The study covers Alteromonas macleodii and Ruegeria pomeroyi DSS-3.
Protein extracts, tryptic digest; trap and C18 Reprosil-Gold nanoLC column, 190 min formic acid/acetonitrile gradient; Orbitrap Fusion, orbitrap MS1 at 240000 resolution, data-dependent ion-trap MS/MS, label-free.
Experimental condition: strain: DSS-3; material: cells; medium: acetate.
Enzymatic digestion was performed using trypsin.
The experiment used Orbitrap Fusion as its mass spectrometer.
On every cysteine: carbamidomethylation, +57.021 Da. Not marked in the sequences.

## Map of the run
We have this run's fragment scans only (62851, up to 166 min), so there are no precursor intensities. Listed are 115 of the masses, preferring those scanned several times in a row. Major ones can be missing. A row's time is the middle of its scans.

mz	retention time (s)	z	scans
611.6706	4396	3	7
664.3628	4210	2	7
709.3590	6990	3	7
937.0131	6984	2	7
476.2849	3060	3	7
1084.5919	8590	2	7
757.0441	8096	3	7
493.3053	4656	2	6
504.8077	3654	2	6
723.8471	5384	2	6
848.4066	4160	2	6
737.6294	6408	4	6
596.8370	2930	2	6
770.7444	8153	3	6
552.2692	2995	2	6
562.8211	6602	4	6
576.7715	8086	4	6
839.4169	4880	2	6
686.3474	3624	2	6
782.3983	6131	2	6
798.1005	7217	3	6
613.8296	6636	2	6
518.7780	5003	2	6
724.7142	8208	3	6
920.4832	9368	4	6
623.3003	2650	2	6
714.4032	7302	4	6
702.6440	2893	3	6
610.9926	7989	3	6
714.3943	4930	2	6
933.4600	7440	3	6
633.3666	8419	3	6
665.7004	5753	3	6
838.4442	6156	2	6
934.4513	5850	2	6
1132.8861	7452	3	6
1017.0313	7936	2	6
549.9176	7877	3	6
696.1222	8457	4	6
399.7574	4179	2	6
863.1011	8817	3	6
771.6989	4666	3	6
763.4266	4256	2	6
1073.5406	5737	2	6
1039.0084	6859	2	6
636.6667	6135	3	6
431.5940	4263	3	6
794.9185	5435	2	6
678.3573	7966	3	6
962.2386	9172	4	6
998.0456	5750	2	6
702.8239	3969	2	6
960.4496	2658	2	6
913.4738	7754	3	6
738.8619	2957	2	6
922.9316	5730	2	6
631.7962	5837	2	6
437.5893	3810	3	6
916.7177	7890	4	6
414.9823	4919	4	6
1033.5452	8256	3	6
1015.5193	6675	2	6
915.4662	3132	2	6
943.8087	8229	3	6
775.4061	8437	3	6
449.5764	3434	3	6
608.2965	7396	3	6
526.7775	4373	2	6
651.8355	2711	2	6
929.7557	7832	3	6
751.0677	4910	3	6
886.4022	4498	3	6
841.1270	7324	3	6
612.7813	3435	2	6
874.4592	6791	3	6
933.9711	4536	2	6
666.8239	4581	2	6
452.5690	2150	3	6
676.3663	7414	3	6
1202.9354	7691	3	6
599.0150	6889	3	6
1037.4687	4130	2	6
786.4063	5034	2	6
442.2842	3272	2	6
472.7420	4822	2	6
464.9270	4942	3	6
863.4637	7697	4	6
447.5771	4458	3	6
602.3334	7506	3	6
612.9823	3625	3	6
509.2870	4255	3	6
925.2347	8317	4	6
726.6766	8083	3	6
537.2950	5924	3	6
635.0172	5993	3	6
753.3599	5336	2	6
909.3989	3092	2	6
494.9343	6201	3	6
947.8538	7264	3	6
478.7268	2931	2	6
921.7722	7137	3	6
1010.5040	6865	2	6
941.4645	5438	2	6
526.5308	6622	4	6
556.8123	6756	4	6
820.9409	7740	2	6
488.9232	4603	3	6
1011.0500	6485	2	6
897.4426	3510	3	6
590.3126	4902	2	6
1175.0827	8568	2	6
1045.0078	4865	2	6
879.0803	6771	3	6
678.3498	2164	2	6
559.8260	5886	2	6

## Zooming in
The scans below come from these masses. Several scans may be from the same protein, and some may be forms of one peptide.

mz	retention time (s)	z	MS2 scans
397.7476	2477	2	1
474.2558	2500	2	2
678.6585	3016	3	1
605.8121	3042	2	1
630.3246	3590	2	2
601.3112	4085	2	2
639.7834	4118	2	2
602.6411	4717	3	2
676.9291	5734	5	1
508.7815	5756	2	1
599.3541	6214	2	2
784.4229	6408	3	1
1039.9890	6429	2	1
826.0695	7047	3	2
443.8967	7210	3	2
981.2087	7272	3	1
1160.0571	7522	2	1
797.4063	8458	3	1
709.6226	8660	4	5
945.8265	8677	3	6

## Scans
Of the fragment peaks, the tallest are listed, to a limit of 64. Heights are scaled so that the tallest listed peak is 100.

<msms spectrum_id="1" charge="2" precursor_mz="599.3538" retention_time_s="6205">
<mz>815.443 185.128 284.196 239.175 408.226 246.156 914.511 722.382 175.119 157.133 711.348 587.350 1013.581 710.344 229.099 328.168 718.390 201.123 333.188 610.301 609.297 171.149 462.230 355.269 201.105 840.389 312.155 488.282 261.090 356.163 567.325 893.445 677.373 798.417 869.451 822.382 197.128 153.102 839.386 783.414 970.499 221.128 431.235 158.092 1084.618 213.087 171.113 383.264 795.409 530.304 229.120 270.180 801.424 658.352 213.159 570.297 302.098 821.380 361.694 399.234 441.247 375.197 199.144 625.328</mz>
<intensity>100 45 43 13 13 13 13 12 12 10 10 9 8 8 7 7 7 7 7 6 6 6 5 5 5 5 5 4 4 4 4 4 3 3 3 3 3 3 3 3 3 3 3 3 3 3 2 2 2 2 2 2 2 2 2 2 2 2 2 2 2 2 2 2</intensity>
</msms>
Ion assignments: a2 (157.133), y1-NH3 (158.092), int. AV (171.113), int. VV-CO (171.149), y1 (175.119), b2 (185.128), int. VP (197.128), int. VV (199.144), int. PM-CO (201.105), int. VL (213.159), int. PM (229.099), y2 (246.156), int. AVV (270.180), b3 (284.196), int. VPM (328.168), a4 (355.269), y3 (375.197), b4 (383.264), y7²⁺ (408.226), y4 (488.282), int. PMVLE (570.297), y5 (587.350), y6 (718.390), y7-NH3 (798.417), y7 (815.443), y8 (914.511), y9 (1013.581), y10 (1084.618)
Sequences that fit:
- LAVVPMVLEAR - 0.99
From: Ferritin-like domain-containing protein (SPO2229, Q5LRA0)

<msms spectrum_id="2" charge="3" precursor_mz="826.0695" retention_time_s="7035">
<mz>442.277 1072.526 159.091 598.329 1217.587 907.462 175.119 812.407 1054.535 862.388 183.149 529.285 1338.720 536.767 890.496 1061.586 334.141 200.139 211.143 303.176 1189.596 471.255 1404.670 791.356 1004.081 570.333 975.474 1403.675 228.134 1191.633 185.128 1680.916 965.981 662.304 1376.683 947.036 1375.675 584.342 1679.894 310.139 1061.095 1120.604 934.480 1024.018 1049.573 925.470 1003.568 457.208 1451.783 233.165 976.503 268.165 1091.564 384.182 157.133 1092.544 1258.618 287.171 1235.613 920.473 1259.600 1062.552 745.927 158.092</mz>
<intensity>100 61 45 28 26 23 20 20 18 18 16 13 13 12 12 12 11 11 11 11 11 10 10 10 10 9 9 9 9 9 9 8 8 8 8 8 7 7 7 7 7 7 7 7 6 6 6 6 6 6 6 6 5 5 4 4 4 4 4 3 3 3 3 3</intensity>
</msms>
Ion assignments: int. LA-CO (157.133), y1-NH3 (158.092), W immonium (159.091), y1 (175.119), int. LP-CO (183.149), int. LA (185.128), int. LP (211.143), int. GLP (268.165), y2 (303.176), int. PPD (310.139), int. PPDF (457.208), y9²⁺ (536.767), a6 (570.333), b6 (598.329), y5 (662.304), y6 (791.356), y7 (862.388), b9 (907.462), y8 (975.474), b10 (1054.535), y9 (1072.526), a11 (1189.596), b11 (1217.587), y10 (1258.618), a12 (1375.675), a12 13C (1376.683), b12 (1403.675), b12 13C (1404.670)
Sequences that fit:
- RAEAGLPPDFYWPLAEETEQR as its M+1 isotope - 0.99
From: Ferritin-like domain-containing protein (SPO2229, Q5LRA0)

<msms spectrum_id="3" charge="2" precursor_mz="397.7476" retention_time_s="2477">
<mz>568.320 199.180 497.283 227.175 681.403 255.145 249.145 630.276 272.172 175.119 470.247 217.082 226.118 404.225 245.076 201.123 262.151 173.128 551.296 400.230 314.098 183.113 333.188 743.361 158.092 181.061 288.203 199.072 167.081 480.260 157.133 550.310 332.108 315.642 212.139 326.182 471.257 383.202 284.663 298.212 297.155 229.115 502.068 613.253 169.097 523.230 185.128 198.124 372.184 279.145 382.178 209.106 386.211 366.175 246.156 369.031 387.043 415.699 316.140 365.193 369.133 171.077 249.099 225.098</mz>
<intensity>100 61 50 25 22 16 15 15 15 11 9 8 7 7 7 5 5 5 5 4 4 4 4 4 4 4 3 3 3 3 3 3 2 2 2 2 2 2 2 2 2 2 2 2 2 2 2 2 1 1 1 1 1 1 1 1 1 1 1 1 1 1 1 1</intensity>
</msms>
Ion assignments: int. IA-CO (157.133), y1-NH3 (158.092), int. AP (169.097), y1 (175.119), int. IA (185.128), int. PQ-CO (198.124), a2 (199.180), int. PQ (226.118), b2 (227.175), y4²⁺ (249.145), y2-NH3 (255.145), y2 (272.172), y5²⁺ (284.663), int. APQ (297.155), b3 (298.212), y3-NH3 (383.202), y3 (400.230), y4-NH3 (480.260), y4 (497.283), y5-NH3 (551.296), y5 (568.320), y6 (681.403)
Sequences that fit:
- IIAPQPR - 0.99
From: Phenylacetic acid degradation protein PaaZ (paaZ, Q5LVG7)

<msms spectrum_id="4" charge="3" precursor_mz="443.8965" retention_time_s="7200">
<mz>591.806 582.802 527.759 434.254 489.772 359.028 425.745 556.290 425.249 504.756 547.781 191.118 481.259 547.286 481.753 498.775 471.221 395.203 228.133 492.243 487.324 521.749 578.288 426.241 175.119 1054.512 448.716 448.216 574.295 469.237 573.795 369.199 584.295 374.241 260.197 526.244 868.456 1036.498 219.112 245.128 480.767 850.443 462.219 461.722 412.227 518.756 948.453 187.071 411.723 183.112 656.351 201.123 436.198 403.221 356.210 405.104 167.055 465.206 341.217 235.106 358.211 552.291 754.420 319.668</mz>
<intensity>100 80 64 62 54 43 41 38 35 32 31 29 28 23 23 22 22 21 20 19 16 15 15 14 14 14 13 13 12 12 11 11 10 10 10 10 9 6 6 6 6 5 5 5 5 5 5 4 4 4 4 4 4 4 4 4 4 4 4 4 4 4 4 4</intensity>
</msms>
Ion assignments: y1 (175.119), b2-H2O (183.112), b2 (201.123), y8-H2O²⁺ (471.221), b9²⁺ (492.243), b10-H2O²⁺ (518.756), b10²⁺ (527.759), b11²⁺ (578.288), b10-H2O (1036.498), b10 (1054.512)
Sequences that fit:
- TVIGDPRDEATR - 0.70
- anything else - 0.30
From: Phenylacetic acid degradation protein PaaZ (paaZ, Q5LVG7), if the peptide is right

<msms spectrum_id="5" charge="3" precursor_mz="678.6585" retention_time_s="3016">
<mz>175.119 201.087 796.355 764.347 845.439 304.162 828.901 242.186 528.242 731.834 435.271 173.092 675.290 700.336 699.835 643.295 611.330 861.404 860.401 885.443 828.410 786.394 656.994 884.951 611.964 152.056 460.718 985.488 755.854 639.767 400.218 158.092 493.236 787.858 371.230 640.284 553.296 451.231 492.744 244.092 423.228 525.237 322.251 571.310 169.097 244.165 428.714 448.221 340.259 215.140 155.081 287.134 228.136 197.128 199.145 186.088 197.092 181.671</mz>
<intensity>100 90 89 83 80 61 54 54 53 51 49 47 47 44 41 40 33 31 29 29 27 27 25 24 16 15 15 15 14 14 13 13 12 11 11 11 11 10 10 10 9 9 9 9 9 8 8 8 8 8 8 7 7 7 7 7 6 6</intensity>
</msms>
Ion assignments: no ion series assigned
Sequences that fit: not identified

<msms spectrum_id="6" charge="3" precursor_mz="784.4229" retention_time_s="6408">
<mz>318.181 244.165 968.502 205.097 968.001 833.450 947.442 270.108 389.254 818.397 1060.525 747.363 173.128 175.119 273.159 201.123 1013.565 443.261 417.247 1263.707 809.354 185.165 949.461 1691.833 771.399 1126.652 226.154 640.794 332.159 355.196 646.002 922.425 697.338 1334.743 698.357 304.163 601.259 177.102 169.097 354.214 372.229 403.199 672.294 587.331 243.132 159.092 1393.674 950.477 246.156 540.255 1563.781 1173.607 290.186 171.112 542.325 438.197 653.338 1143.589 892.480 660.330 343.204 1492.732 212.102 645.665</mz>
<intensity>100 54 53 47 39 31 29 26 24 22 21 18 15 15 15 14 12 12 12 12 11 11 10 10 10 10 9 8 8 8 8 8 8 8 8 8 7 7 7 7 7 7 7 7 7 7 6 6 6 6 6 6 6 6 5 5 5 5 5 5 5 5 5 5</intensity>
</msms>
Ion assignments: int. PA (169.097), int. GL (171.112), a2 (177.102), b2 (205.097), y2-H2O (226.154), int. IE (243.132), y2 (244.165), int. PGD (270.108), a3 (290.186), b3 (318.181), int. PAY (332.159), y3-H2O (354.214), y3-NH3 (355.196), a4 (389.254), int. PAYA (403.199), b4 (417.247), int. PGDPA (438.197), y4 (443.261), int. PAYAH (540.255), y5 (542.325), int. PGDPAY (601.259), int. PAYAHI (653.338), y15²⁺ (833.450), y18²⁺ (968.001), y18²⁺ 13C (968.502), y9 (1013.565), y10 (1126.652), y11 (1263.707), y12 (1334.743)
Sequences that fit:
- FGLVPGDPAYAHIETQLVAQPK - 0.90
From: Hydrolase, alpha/beta fold family (SPO1499, Q5LTB5)

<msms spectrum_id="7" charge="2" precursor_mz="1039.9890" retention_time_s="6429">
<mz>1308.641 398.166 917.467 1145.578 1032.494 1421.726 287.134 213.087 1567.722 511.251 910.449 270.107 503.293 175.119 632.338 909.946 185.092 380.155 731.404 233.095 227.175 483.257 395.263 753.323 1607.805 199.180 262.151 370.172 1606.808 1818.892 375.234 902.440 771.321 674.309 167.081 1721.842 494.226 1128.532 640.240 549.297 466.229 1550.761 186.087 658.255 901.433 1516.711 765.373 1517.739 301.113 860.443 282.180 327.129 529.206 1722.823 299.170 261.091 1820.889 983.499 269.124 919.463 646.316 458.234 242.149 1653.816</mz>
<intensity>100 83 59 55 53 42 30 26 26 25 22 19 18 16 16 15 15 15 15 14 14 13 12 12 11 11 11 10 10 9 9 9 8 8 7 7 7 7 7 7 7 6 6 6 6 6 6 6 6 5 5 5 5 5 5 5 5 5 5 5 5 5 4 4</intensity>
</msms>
Ion assignments: y1 (175.119), int. PD-CO (185.092), int. GQ (186.087), int. PD (213.087), a2 (233.095), int. QI (242.149), b2 (261.091), y2 (262.151), int. PDG (270.107), int. GQI (299.170), int. DGQ (301.113), y3 (375.234), int. PDGQ (398.166), y4 (503.293), int. PDGQI (511.251), y5 (632.338), b6-H2O (640.240), y11-NH3²⁺ (646.316), b6 (658.255), int. PDGQIY (674.309), y6 (731.404), b7-H2O (753.323), y7 (860.443), y16-NH3²⁺ (901.433), y16²⁺ (909.946), y16²⁺ 13C (910.449), y8 (917.467), y9 (1032.494), y10 (1145.578), y11 (1308.641), y12 (1421.726), y14 (1606.808), y14 13C (1607.805), y15 (1721.842), y16 (1818.892)
Sequences that fit:
- EMPDGQIYLDGEVEQLSR - 0.99
From: Phenylacetic acid degradation protein PaaZ (paaZ, Q5LVG7)

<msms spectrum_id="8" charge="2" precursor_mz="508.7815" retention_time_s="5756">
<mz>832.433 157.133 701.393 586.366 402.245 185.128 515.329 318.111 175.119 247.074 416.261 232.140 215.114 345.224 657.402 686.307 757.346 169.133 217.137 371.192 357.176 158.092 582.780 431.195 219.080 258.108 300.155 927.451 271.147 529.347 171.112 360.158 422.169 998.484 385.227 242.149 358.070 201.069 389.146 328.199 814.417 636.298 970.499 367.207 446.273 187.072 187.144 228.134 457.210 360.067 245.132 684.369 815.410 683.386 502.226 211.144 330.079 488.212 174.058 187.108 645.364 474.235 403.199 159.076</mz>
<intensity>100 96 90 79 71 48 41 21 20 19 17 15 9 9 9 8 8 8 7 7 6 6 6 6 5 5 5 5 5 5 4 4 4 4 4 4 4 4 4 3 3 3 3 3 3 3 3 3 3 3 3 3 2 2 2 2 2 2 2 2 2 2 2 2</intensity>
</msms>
Ion assignments: a2 (157.133), y1-NH3 (158.092), int. DA-CO (159.076), int. LG (171.112), y1 (175.119), b2 (185.128), int. DA (187.072), y2-NH3 (215.114), int. LM-CO (217.137), int. MD-CO (219.080), int. GIG (228.134), y2 (232.140), int. ALG (242.149), int. LM (245.132), int. MD (247.074), int. DAL (300.155), int. MDA (318.111), y3-NH3 (328.199), y3 (345.224), int. DALG (357.176), int. LMD (360.158), y4 (402.245), a4 (403.199), b4 (431.195), y5 (515.329), y6 (586.366), y7-H2O (683.386), y7-NH3 (684.369), y7 (701.393), y8-H2O (814.417), y8-NH3 (815.410), y8 (832.433)
Sequences that fit:
- ALMDALGIGR - 0.99
From: Hydrolase, alpha/beta fold family (SPO1499, Q5LTB5)

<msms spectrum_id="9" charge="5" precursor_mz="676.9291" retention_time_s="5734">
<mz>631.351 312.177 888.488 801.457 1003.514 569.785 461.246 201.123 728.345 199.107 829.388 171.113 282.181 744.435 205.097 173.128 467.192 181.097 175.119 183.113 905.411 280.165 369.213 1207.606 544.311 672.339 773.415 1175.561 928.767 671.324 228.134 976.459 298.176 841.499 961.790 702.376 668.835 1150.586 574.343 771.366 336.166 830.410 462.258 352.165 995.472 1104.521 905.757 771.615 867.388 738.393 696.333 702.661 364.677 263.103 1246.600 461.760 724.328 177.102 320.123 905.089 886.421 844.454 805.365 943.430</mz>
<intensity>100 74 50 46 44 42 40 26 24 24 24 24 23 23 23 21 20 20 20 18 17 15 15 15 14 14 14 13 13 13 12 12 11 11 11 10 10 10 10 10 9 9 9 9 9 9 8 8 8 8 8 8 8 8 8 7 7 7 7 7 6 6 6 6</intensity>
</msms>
Ion assignments: a2 (173.128), y1 (175.119), b2-H2O (183.113), b2 (201.123), y3-H2O²⁺ (205.097), int. VPT-H2O (280.165), b3-H2O (282.181), int. VPT (298.176), y2 (312.177), y5²⁺ (336.166), y6²⁺ (364.677), int. PTVA (369.213), y5 (671.324), y6 (728.345), y7 (829.388), y25³⁺ (867.388), y26³⁺ (905.089), y27³⁺ (928.767), y18²⁺ (943.430), y28³⁺ (961.790), y8 (976.459), y29³⁺ (995.472), y9 (1104.521), y10 (1175.561), y11 (1246.600)
Sequences that fit:
- ISVPTVAIDGDRDGVDTGTAGHAAQFTGPFDHR - 0.99
From: Hydrolase, alpha/beta fold family (SPO1499, Q5LTB5)
Probably mixed in: FGFDSGIGLGTQR (2+), giving b3 (352.165), y4 (461.246), b4 (467.192), y6 (631.351), b7 (724.328), y7 (744.435), y8 (801.457), y9 (888.488), y10 (1003.514), y11 (1150.586), y12 (1207.606)

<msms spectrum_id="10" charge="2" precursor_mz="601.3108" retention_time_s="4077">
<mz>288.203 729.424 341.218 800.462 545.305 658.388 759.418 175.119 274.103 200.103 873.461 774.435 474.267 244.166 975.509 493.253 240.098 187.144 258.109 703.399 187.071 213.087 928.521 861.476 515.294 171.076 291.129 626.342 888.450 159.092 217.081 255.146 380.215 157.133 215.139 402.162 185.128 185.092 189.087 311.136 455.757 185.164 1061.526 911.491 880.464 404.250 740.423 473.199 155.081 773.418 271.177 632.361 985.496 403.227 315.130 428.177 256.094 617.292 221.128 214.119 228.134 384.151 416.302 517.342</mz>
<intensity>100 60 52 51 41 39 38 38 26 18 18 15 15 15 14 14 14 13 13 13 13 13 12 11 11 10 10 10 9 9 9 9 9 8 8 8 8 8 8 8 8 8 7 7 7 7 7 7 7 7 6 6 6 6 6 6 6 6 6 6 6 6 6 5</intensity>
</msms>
Ion assignments: int. AL-CO (157.133), y1 (175.119), int. AL (185.128), int. GE (187.071), int. QA (200.103), int. EQ-H2O (240.098), b3-H2O (256.094), int. EQ (258.109), y2-NH3 (271.177), b3 (274.103), y2 (288.203), int. GEQ (315.130), b4-H2O (384.151), b4 (402.162), y3 (403.227), y9-H2O²⁺ (455.757), b5 (473.199), y4 (474.267), y5 (545.305), y6 (658.388), y7 (729.424), y8 (800.462), y9-NH3 (911.491), y9 (928.521)
Sequences that fit:
- SGEQAALAADLR - 0.99
From: Hydrolase, alpha/beta fold family (SPO1499, Q5LTB5)

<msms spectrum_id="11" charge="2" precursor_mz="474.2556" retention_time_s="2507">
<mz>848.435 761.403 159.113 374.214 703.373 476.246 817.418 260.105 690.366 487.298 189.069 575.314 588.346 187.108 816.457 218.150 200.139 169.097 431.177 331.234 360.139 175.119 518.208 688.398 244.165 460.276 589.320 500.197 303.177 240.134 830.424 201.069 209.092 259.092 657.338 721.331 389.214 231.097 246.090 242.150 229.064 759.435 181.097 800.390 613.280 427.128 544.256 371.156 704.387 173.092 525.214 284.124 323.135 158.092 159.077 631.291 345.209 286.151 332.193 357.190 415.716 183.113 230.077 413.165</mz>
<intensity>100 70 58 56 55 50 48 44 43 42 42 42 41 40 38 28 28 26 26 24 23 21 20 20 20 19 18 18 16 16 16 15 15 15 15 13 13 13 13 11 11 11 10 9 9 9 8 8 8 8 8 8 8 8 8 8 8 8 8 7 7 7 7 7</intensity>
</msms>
Ion assignments: b2 (189.069), b3 (260.105), y3 (332.193), y4 (389.214), y5 (476.246), y6 (575.314), y7 (688.398), y8 (759.435), y9 (816.457)
Sequences that fit:
- MGALVSGGQK - 0.90
From: Phenylacetic acid degradation protein PaaZ (paaZ, Q5LVG7)
Probably mixed in: VSATEEIAK (2+), giving b2 (187.108), y2 (218.150), y3 (331.234), y4 (460.276), y5 (589.320), y6 (690.366), y7 (761.403), y8 (848.435)

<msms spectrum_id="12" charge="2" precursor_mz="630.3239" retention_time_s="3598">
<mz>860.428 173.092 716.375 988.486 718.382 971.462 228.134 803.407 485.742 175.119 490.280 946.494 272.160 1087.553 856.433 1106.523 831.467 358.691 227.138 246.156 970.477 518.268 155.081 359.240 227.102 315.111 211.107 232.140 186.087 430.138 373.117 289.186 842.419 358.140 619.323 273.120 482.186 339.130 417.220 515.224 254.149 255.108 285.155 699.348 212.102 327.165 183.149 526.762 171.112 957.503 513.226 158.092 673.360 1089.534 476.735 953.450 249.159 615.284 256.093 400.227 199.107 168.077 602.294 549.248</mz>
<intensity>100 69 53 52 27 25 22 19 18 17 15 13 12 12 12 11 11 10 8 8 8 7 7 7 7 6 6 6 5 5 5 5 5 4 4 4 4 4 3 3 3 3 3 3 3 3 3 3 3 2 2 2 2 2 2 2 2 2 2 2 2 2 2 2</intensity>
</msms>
Ion assignments: b2-H2O (155.081), y1-NH3 (158.092), int. AV (171.112), b2 (173.092), y1 (175.119), int. QG (186.087), int. PE-CO (199.107), int. PE (227.102), int. VQ (228.134), y2 (246.156), b3-H2O (254.149), int. QGS-H2O (255.108), b3 (272.160), int. QGS (273.120), int. VQG (285.155), int. PEM (358.140), y6²⁺ (358.691), y3 (359.240), y9-H2O²⁺ (485.742), y4 (490.280), y5-NH3 (602.294), y5 (619.323), y6-NH3 (699.348), y6 (716.375), y7 (803.407), y8-H2O (842.419), y8 (860.428), y9-H2O (970.477), y9-NH3 (971.462), y9 (988.486), y10 (1087.553)
Sequences that fit:
- TAVQGSPEMLAR - 0.99
From: Phenylacetic acid degradation protein PaaZ (paaZ, Q5LVG7)
Probably mixed in: GPCDLSLTNQR (2+), giving b3 (315.111), y3 (417.220), b4 (430.138), y4 (518.268), y6 (718.382), y7 (831.467), y8 (946.494), y9 (1106.523)

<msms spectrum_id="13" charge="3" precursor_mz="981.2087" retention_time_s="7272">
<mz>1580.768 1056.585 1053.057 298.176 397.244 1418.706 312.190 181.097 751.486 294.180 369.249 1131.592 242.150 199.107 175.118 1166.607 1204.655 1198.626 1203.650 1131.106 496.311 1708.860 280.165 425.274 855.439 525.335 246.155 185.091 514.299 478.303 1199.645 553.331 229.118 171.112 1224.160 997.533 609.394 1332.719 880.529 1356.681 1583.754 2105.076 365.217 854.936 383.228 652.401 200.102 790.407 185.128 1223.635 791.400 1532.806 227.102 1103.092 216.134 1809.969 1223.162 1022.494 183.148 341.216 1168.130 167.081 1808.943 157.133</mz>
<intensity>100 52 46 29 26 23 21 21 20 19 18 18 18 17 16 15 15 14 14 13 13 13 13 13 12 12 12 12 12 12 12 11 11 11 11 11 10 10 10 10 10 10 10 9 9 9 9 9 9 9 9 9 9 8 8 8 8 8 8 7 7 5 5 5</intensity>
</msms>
Ion assignments: a2 (157.133), y1 (175.118), b2 (185.128), int. LAG (242.150), int. PSI-H2O (280.165), y5²⁺ (294.180), int. PSI (298.176), int. PTL (312.190), int. LAGV (341.216), b4-H2O (365.217), b4 (383.228), int. VPSI (397.244), int. PTLL (425.274), b5-H2O (478.303), b5 (496.311), int. PSIVK (525.335), int. PTLLAG (553.331), b6 (609.394), y15²⁺ (854.936), y15²⁺ 13C (855.439), y19²⁺ (1053.057), y21²⁺ (1131.106), y22²⁺ (1166.607), y23²⁺ (1223.162), y14 (1580.768), y15 (1708.860), y19 (2105.076)
Sequences that fit:
- LAPTLLAGVPSIVKPATNSCYVTELAVR as its M+1 isotope - 0.90
From: Phenylacetic acid degradation protein PaaZ (paaZ, Q5LVG7)

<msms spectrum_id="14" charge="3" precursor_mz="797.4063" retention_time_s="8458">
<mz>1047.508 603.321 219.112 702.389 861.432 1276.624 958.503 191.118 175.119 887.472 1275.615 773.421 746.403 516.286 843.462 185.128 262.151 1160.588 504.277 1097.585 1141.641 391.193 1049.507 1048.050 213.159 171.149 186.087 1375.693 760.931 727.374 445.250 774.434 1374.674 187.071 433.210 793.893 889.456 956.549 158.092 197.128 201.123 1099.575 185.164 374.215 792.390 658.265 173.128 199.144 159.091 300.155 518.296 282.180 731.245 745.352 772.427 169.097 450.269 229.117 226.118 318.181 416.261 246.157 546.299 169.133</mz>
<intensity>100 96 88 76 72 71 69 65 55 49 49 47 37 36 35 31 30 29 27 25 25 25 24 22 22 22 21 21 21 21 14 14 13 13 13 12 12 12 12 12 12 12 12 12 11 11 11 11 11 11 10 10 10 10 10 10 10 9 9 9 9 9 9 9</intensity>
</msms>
Ion assignments: no ion series assigned
Sequences that fit: none found

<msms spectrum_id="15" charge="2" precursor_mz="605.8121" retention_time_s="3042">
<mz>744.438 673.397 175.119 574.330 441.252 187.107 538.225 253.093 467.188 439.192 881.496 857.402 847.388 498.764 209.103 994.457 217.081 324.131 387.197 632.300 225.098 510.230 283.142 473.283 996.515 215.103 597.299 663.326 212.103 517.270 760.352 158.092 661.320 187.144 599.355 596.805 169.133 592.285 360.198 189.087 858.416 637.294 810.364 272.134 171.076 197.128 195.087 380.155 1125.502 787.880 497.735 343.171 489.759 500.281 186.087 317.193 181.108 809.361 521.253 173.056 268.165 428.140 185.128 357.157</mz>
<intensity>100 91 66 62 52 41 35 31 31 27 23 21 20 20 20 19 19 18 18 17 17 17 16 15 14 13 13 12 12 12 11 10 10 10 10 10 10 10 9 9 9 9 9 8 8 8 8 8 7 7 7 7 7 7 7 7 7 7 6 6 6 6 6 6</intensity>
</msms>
Ion assignments: y1-NH3 (158.092), y1 (175.119), int. HA-CO (181.108), int. LA (185.128), int. AN (186.087), a2 (187.107), int. HA (209.103), b2 (215.103), int. DH-CO (225.098), int. DH (253.093), y2-NH3 (272.134), int. DHA (324.131), y3-NH3 (343.171), y3 (360.198), a4 (439.192), y8²⁺ (441.252), b4 (467.188), y4 (473.283), y9-H2O²⁺ (489.759), y9²⁺ (498.764), a5 (510.230), b5 (538.225), y5 (574.330), prec-H2O²⁺ (596.805), prec-NH3²⁺ (597.299), b6 (637.294), y6 (673.397), y7 (744.438), y8 (881.496), y9 (996.515)
Sequences that fit:
- DVDHAVTLANR - 0.99
From: Phenylacetic acid degradation protein PaaZ (paaZ, Q5LVG7)
Probably mixed in: DGNDAPNAGQCPVMHGHAAGTGMR (4+), giving b2 (173.056), y5 (521.253), y6 (592.285), y7 (663.326), y9 (857.402), y10 (994.457), y11 (1125.502)

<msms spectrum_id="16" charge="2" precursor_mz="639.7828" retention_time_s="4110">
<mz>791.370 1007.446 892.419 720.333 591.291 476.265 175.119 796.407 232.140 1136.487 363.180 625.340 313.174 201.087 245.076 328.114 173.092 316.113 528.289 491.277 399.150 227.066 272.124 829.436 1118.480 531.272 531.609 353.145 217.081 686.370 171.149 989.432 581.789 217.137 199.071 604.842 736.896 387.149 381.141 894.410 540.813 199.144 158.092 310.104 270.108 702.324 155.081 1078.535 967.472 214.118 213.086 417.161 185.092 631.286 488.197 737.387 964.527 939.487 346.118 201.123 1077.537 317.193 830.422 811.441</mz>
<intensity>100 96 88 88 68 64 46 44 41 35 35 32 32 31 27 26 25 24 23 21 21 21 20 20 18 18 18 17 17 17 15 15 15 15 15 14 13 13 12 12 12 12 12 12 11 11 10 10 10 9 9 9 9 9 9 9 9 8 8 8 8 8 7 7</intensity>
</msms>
Ion assignments: int. TA-H2O (155.081), y1-NH3 (158.092), int. TA (173.092), y1 (175.119), int. DT-H2O (199.071), int. AE (201.087), int. DT (217.081), int. ED-H2O (227.066), y2 (232.140), int. ED (245.076), b3 (272.124), int. AED (316.113), y3 (363.180), b4 (387.149), int. AEDT (417.161), y4 (476.265), b5 (488.197), y5 (591.291), y6-H2O (702.324), y6 (720.333), y7 (791.370), y8 (892.419), y9-H2O (989.432), y9 (1007.446), y10-H2O (1118.480), y10 (1136.487)
Sequences that fit:
- AAEDTAEDLMGR - 0.99
From: Ferritin-like domain-containing protein (SPO2229, Q5LRA0)

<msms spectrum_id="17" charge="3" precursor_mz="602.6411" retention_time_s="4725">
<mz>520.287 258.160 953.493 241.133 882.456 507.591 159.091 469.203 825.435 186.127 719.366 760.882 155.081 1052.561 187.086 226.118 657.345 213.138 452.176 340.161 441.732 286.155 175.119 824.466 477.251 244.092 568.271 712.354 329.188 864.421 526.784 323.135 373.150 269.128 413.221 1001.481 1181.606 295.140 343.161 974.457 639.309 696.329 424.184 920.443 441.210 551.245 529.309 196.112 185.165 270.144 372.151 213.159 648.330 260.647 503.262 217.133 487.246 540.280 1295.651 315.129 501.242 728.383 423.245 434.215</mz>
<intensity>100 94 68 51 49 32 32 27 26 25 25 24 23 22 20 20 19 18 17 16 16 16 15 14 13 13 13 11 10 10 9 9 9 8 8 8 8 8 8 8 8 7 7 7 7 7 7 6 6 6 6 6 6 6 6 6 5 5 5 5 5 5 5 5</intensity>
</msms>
Ion assignments: int. PG (155.081), W immonium (159.091), y1 (175.119), int. PGA (226.118), int. NE (244.092), a2 (258.160), y4²⁺ (260.647), b2 (286.155), int. ANE (315.129), int. PGAN (340.161), int. NEV (343.161), int. GANE (372.151), y7²⁺ (413.221), y8²⁺ (441.732), int. PGANE (469.203), y9²⁺ (477.251), y4-NH3 (503.262), y15³⁺ (507.591), y4 (520.287), y10²⁺ (526.784), int. PGANEV (568.271), y12²⁺ (648.330), y5 (657.345), y14²⁺ (712.354), y6 (728.383), y15²⁺ (760.882), y7 (825.435), y8 (882.456), y9 (953.493), y10 (1052.561), y11 (1181.606), y12 (1295.651)
Sequences that fit:
- WVPGANEVAGPAHPFTR - 0.99
From: Phenylacetic acid degradation protein PaaZ (paaZ, Q5LVG7)

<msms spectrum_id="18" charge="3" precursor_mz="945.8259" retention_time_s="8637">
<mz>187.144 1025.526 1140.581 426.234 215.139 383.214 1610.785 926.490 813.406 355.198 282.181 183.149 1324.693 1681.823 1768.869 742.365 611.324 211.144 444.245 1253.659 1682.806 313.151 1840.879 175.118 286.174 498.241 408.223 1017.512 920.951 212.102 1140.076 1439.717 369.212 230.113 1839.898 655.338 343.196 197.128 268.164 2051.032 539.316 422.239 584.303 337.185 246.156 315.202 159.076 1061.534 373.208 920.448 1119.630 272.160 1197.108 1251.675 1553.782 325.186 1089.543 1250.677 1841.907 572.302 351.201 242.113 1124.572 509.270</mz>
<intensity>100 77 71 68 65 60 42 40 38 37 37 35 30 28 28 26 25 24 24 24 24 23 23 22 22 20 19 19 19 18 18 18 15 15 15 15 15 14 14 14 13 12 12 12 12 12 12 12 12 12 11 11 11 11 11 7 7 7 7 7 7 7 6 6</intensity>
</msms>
Ion assignments: int. AS (159.076), y1 (175.118), int. PI-CO (183.149), a2 (187.144), b2-H2O (197.128), int. PI (211.144), int. ASA-H2O (212.102), b2 (215.139), int. ASA (230.113), y2 (246.156), b3-H2O (268.164), int. IAS (272.160), int. API (282.181), b3 (286.174), int. IASA (343.196), b4-H2O (355.198), int. PIAS (369.212), b4 (373.208), y3 (383.214), b5-H2O (426.234), b5 (444.245), y4 (498.241), b6-H2O (539.316), y5 (611.324), y6 (742.365), y7 (813.406), y18²⁺ (920.448), y18²⁺ 13C (920.951), y8 (926.490), y20²⁺ (1025.526), y22²⁺ (1089.543), y23²⁺ (1140.076), y10 (1140.581), y11 (1253.659), y12 (1324.693), y13 (1439.717), y14 (1553.782), y15 (1610.785), y16 (1681.823), y17 (1768.869), y18 (1839.898)
Sequences that fit:
- TIASAITGAPIASAGNDALDVLAMLDHAR - 0.99
From: Phenylacetic acid degradation protein PaaZ (paaZ, Q5LVG7)

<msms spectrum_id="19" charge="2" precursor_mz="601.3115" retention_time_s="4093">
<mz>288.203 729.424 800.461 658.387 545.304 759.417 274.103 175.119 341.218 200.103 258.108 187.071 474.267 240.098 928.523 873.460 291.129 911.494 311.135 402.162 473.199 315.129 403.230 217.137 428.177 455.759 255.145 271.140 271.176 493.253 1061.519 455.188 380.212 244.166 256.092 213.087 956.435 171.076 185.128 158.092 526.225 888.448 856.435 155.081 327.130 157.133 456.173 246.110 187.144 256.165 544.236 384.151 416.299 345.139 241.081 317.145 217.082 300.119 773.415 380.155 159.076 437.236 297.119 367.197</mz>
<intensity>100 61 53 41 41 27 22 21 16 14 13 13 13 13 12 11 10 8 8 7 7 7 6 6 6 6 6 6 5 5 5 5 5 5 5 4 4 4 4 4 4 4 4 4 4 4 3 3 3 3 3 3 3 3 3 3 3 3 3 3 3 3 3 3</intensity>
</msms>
Same precursor as scan 10 and at about the same time. The peaks in common include that scan's y2, y3, y4, y5, y6, y7, y8 and y9.
Ion assignments: int. AL-CO (157.133), y1-NH3 (158.092), int. GE-CO (159.076), y1 (175.119), int. AL (185.128), int. GE (187.071), int. QA (200.103), int. EQ-H2O (240.098), a3 (246.110), b3-H2O (256.092), int. AAL (256.165), int. EQ (258.108), int. QAA (271.140), y2-NH3 (271.176), b3 (274.103), y2 (288.203), int. GEQ-H2O (297.119), int. GEQ (315.129), b4-H2O (384.151), b4 (402.162), y3 (403.230), b5-H2O (455.188), y9-H2O²⁺ (455.759), b5-NH3 (456.173), b5 (473.199), y4 (474.267), b6-H2O (526.225), b6 (544.236), y5 (545.304), y6 (658.387), y7 (729.424), y8 (800.461), y9-NH3 (911.494), y9 (928.523)
Sequences that fit:
- SGEQAALAADLR - 0.99
From: Hydrolase, alpha/beta fold family (SPO1499, Q5LTB5)

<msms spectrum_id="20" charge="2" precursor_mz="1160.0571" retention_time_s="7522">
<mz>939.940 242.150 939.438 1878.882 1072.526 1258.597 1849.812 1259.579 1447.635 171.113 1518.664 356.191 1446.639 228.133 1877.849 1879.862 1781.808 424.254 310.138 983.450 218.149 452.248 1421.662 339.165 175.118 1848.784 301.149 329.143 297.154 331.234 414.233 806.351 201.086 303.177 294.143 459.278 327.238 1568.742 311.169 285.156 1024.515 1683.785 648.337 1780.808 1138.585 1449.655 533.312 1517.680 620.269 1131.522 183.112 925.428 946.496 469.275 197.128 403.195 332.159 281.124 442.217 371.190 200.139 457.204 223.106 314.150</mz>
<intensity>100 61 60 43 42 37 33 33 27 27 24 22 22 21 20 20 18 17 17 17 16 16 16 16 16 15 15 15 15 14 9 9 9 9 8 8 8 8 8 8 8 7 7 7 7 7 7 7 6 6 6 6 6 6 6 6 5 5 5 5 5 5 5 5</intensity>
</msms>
Ion assignments: y1 (175.118), b2 (201.086), int. AGL (242.150), a4 (301.149), y2 (303.177), int. PPD (310.138), b4 (329.143), int. EAGL (371.190), int. PPDF (457.204), int. PPDFY (620.269), int. PPDFYW (806.351), y15²⁺ (939.438), y15²⁺ 13C (939.940), y9 (1072.526), y10 (1258.597), y11 (1421.662), y12 (1568.742), y13 (1683.785), y14 (1780.808), y15 (1877.849)
Sequences that fit:
- AEAGLPPDFYWPLAEETEQR - 0.90
From: Ferritin-like domain-containing protein (SPO2229, Q5LRA0)

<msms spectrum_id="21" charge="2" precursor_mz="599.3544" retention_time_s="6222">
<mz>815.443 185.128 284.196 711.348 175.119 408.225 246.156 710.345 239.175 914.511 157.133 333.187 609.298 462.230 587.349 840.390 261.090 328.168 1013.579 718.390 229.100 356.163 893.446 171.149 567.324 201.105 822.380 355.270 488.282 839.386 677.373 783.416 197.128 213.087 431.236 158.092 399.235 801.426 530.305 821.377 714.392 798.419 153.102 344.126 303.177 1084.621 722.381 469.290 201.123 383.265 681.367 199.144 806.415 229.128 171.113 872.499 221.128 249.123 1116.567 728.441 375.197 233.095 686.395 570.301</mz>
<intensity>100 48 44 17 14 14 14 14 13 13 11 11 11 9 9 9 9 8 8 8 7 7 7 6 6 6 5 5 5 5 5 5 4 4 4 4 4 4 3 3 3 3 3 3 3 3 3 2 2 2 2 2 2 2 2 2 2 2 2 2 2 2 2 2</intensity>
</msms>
The same precursor as scan 1 and at about the same time. The peaks in common include scan 1's y4, y5, y6, y7, y7²⁺, y8, y9 and y10.
Ion assignments: a2 (157.133), y1-NH3 (158.092), int. AV (171.113), int. VV-CO (171.149), y1 (175.119), b2 (185.128), int. VP (197.128), int. VV (199.144), int. PM-CO (201.105), int. PM (229.100), y2-NH3 (229.128), y2 (246.156), b3 (284.196), int. VPM (328.168), a4 (355.270), y3 (375.197), b4 (383.265), y7²⁺ (408.225), y4 (488.282), y5 (587.349), y6 (718.390), y7-NH3 (798.419), y7 (815.443), y8 (914.511), y9 (1013.579), y10 (1084.621)
Sequences that fit:
- LAVVPMVLEAR - 0.99
From: Ferritin-like domain-containing protein (SPO2229, Q5LRA0)

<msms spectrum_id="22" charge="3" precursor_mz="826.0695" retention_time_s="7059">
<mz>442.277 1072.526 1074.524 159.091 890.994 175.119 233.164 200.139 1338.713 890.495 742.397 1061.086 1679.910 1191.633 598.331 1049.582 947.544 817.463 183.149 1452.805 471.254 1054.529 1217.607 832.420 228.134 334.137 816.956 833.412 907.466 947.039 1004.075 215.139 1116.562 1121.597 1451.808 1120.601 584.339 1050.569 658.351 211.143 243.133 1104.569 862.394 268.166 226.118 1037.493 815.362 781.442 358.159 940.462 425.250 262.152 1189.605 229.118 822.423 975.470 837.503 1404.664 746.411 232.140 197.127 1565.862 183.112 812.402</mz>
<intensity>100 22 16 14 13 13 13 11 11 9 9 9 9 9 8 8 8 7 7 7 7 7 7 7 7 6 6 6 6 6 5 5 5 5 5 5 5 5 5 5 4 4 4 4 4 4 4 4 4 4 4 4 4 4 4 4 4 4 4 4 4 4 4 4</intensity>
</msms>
Ion assignments: W immonium (159.091), y1 (175.119), b6 (598.331), y7 (862.394), b9 (907.466), y8 (975.470), b10-NH3 (1037.493), b10 (1054.529), y9 (1072.526), a11 (1189.605), b11 (1217.607), y11-NH3 (1404.664)
Sequences that fit:
- RAEAGLPPDFYWPLAEETEQR as its M+1 isotope - 0.90
From: Ferritin-like domain-containing protein (SPO2229, Q5LRA0)

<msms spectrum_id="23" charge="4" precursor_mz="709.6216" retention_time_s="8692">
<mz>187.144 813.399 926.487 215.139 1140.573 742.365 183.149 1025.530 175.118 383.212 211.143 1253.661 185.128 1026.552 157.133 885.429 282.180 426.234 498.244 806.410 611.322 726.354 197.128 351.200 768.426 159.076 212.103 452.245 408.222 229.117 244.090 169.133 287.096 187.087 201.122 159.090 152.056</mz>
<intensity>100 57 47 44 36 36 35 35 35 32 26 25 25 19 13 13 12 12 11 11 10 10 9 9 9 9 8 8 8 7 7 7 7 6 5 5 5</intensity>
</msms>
Same neutral mass as scan 18, in a different charge state. Shared peaks include scan 18's y4, y5, y6, y7, y8, y10, y11 and y20²⁺.
Ion assignments: int. IA-CO (157.133), int. AS (159.076), y1 (175.118), int. PI-CO (183.149), int. IA (185.128), a2 (187.144), b2-H2O (197.128), int. LD-CO (201.122), int. PI (211.143), b2 (215.139), int. LD (229.117), int. API (282.180), int. GND (287.096), y3 (383.212), b5-H2O (426.234), y4 (498.244), y5 (611.322), y6 (742.365), b9-H2O (768.426), y7 (813.399), y8 (926.487), y20²⁺ (1025.530), y10 (1140.573), y11 (1253.661)
Sequences that fit:
- TIASAITGAPIASAGNDALDVLAMLDHAR - 0.90
From: Phenylacetic acid degradation protein PaaZ (paaZ, Q5LVG7)

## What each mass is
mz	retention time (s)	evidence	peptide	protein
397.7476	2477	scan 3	IIAPQPR	paaZ
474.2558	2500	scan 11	MGALVSGGQK	paaZ
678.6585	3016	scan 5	unknown	-
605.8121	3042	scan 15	DVDHAVTLANR	paaZ
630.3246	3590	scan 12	TAVQGSPEMLAR	paaZ
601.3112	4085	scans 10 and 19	SGEQAALAADLR	Hydrolase, alpha/beta fold family (Q5LTB5)
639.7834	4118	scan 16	AAEDTAEDLMGR	Ferritin-like domain-containing protein (Q5LRA0)
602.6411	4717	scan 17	WVPGANEVAGPAHPFTR	paaZ
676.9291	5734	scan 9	ISVPTVAIDGDRDGVDTGTAGHAAQFTGPFDHR	Hydrolase, alpha/beta fold family (Q5LTB5)
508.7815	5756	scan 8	ALMDALGIGR	Hydrolase, alpha/beta fold family (Q5LTB5)
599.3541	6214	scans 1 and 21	LAVVPMVLEAR	Ferritin-like domain-containing protein (Q5LRA0)
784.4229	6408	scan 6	FGLVPGDPAYAHIETQLVAQPK	Hydrolase, alpha/beta fold family (Q5LTB5)
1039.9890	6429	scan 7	EMPDGQIYLDGEVEQLSR	paaZ
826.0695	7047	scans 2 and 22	RAEAGLPPDFYWPLAEETEQR as its M+1 isotope	Ferritin-like domain-containing protein (Q5LRA0)
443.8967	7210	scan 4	TVIGDPRDEATR (uncertain)	paaZ, if the peptide is right
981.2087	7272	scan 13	LAPTLLAGVPSIVKPATNSCYVTELAVR as its M+1 isotope	paaZ
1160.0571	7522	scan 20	AEAGLPPDFYWPLAEETEQR	Ferritin-like domain-containing protein (Q5LRA0)
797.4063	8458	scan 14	unknown	-
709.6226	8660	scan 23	TIASAITGAPIASAGNDALDVLAMLDHAR	paaZ
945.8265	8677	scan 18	TIASAITGAPIASAGNDALDVLAMLDHAR	paaZ

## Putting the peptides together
- Scans 1, 2, 16, 20, 21 and 22: 4 peptides of Ferritin-like domain-containing protein (SPO2229, Q5LRA0). These scans cover residues 154-176 and 254-274 of its 278 residues.
- Scans 3, 7, 11, 12, 13, 15, 17, 18 and 23: 8 peptides of Phenylacetic acid degradation protein PaaZ (paaZ, Q5LVG7). These scans cover residues 23-51, 119-136, 170-197, 303-309, 336-345, 412-422, 501-512 and 517-533 of its 673 residues. Scan 4 may belong here too.
- Scans 6, 8, 9, 10 and 19: 4 peptides of Hydrolase, alpha/beta fold family (SPO1499, Q5LTB5). These scans cover residues 74-95 and 213-267 of its 297 residues.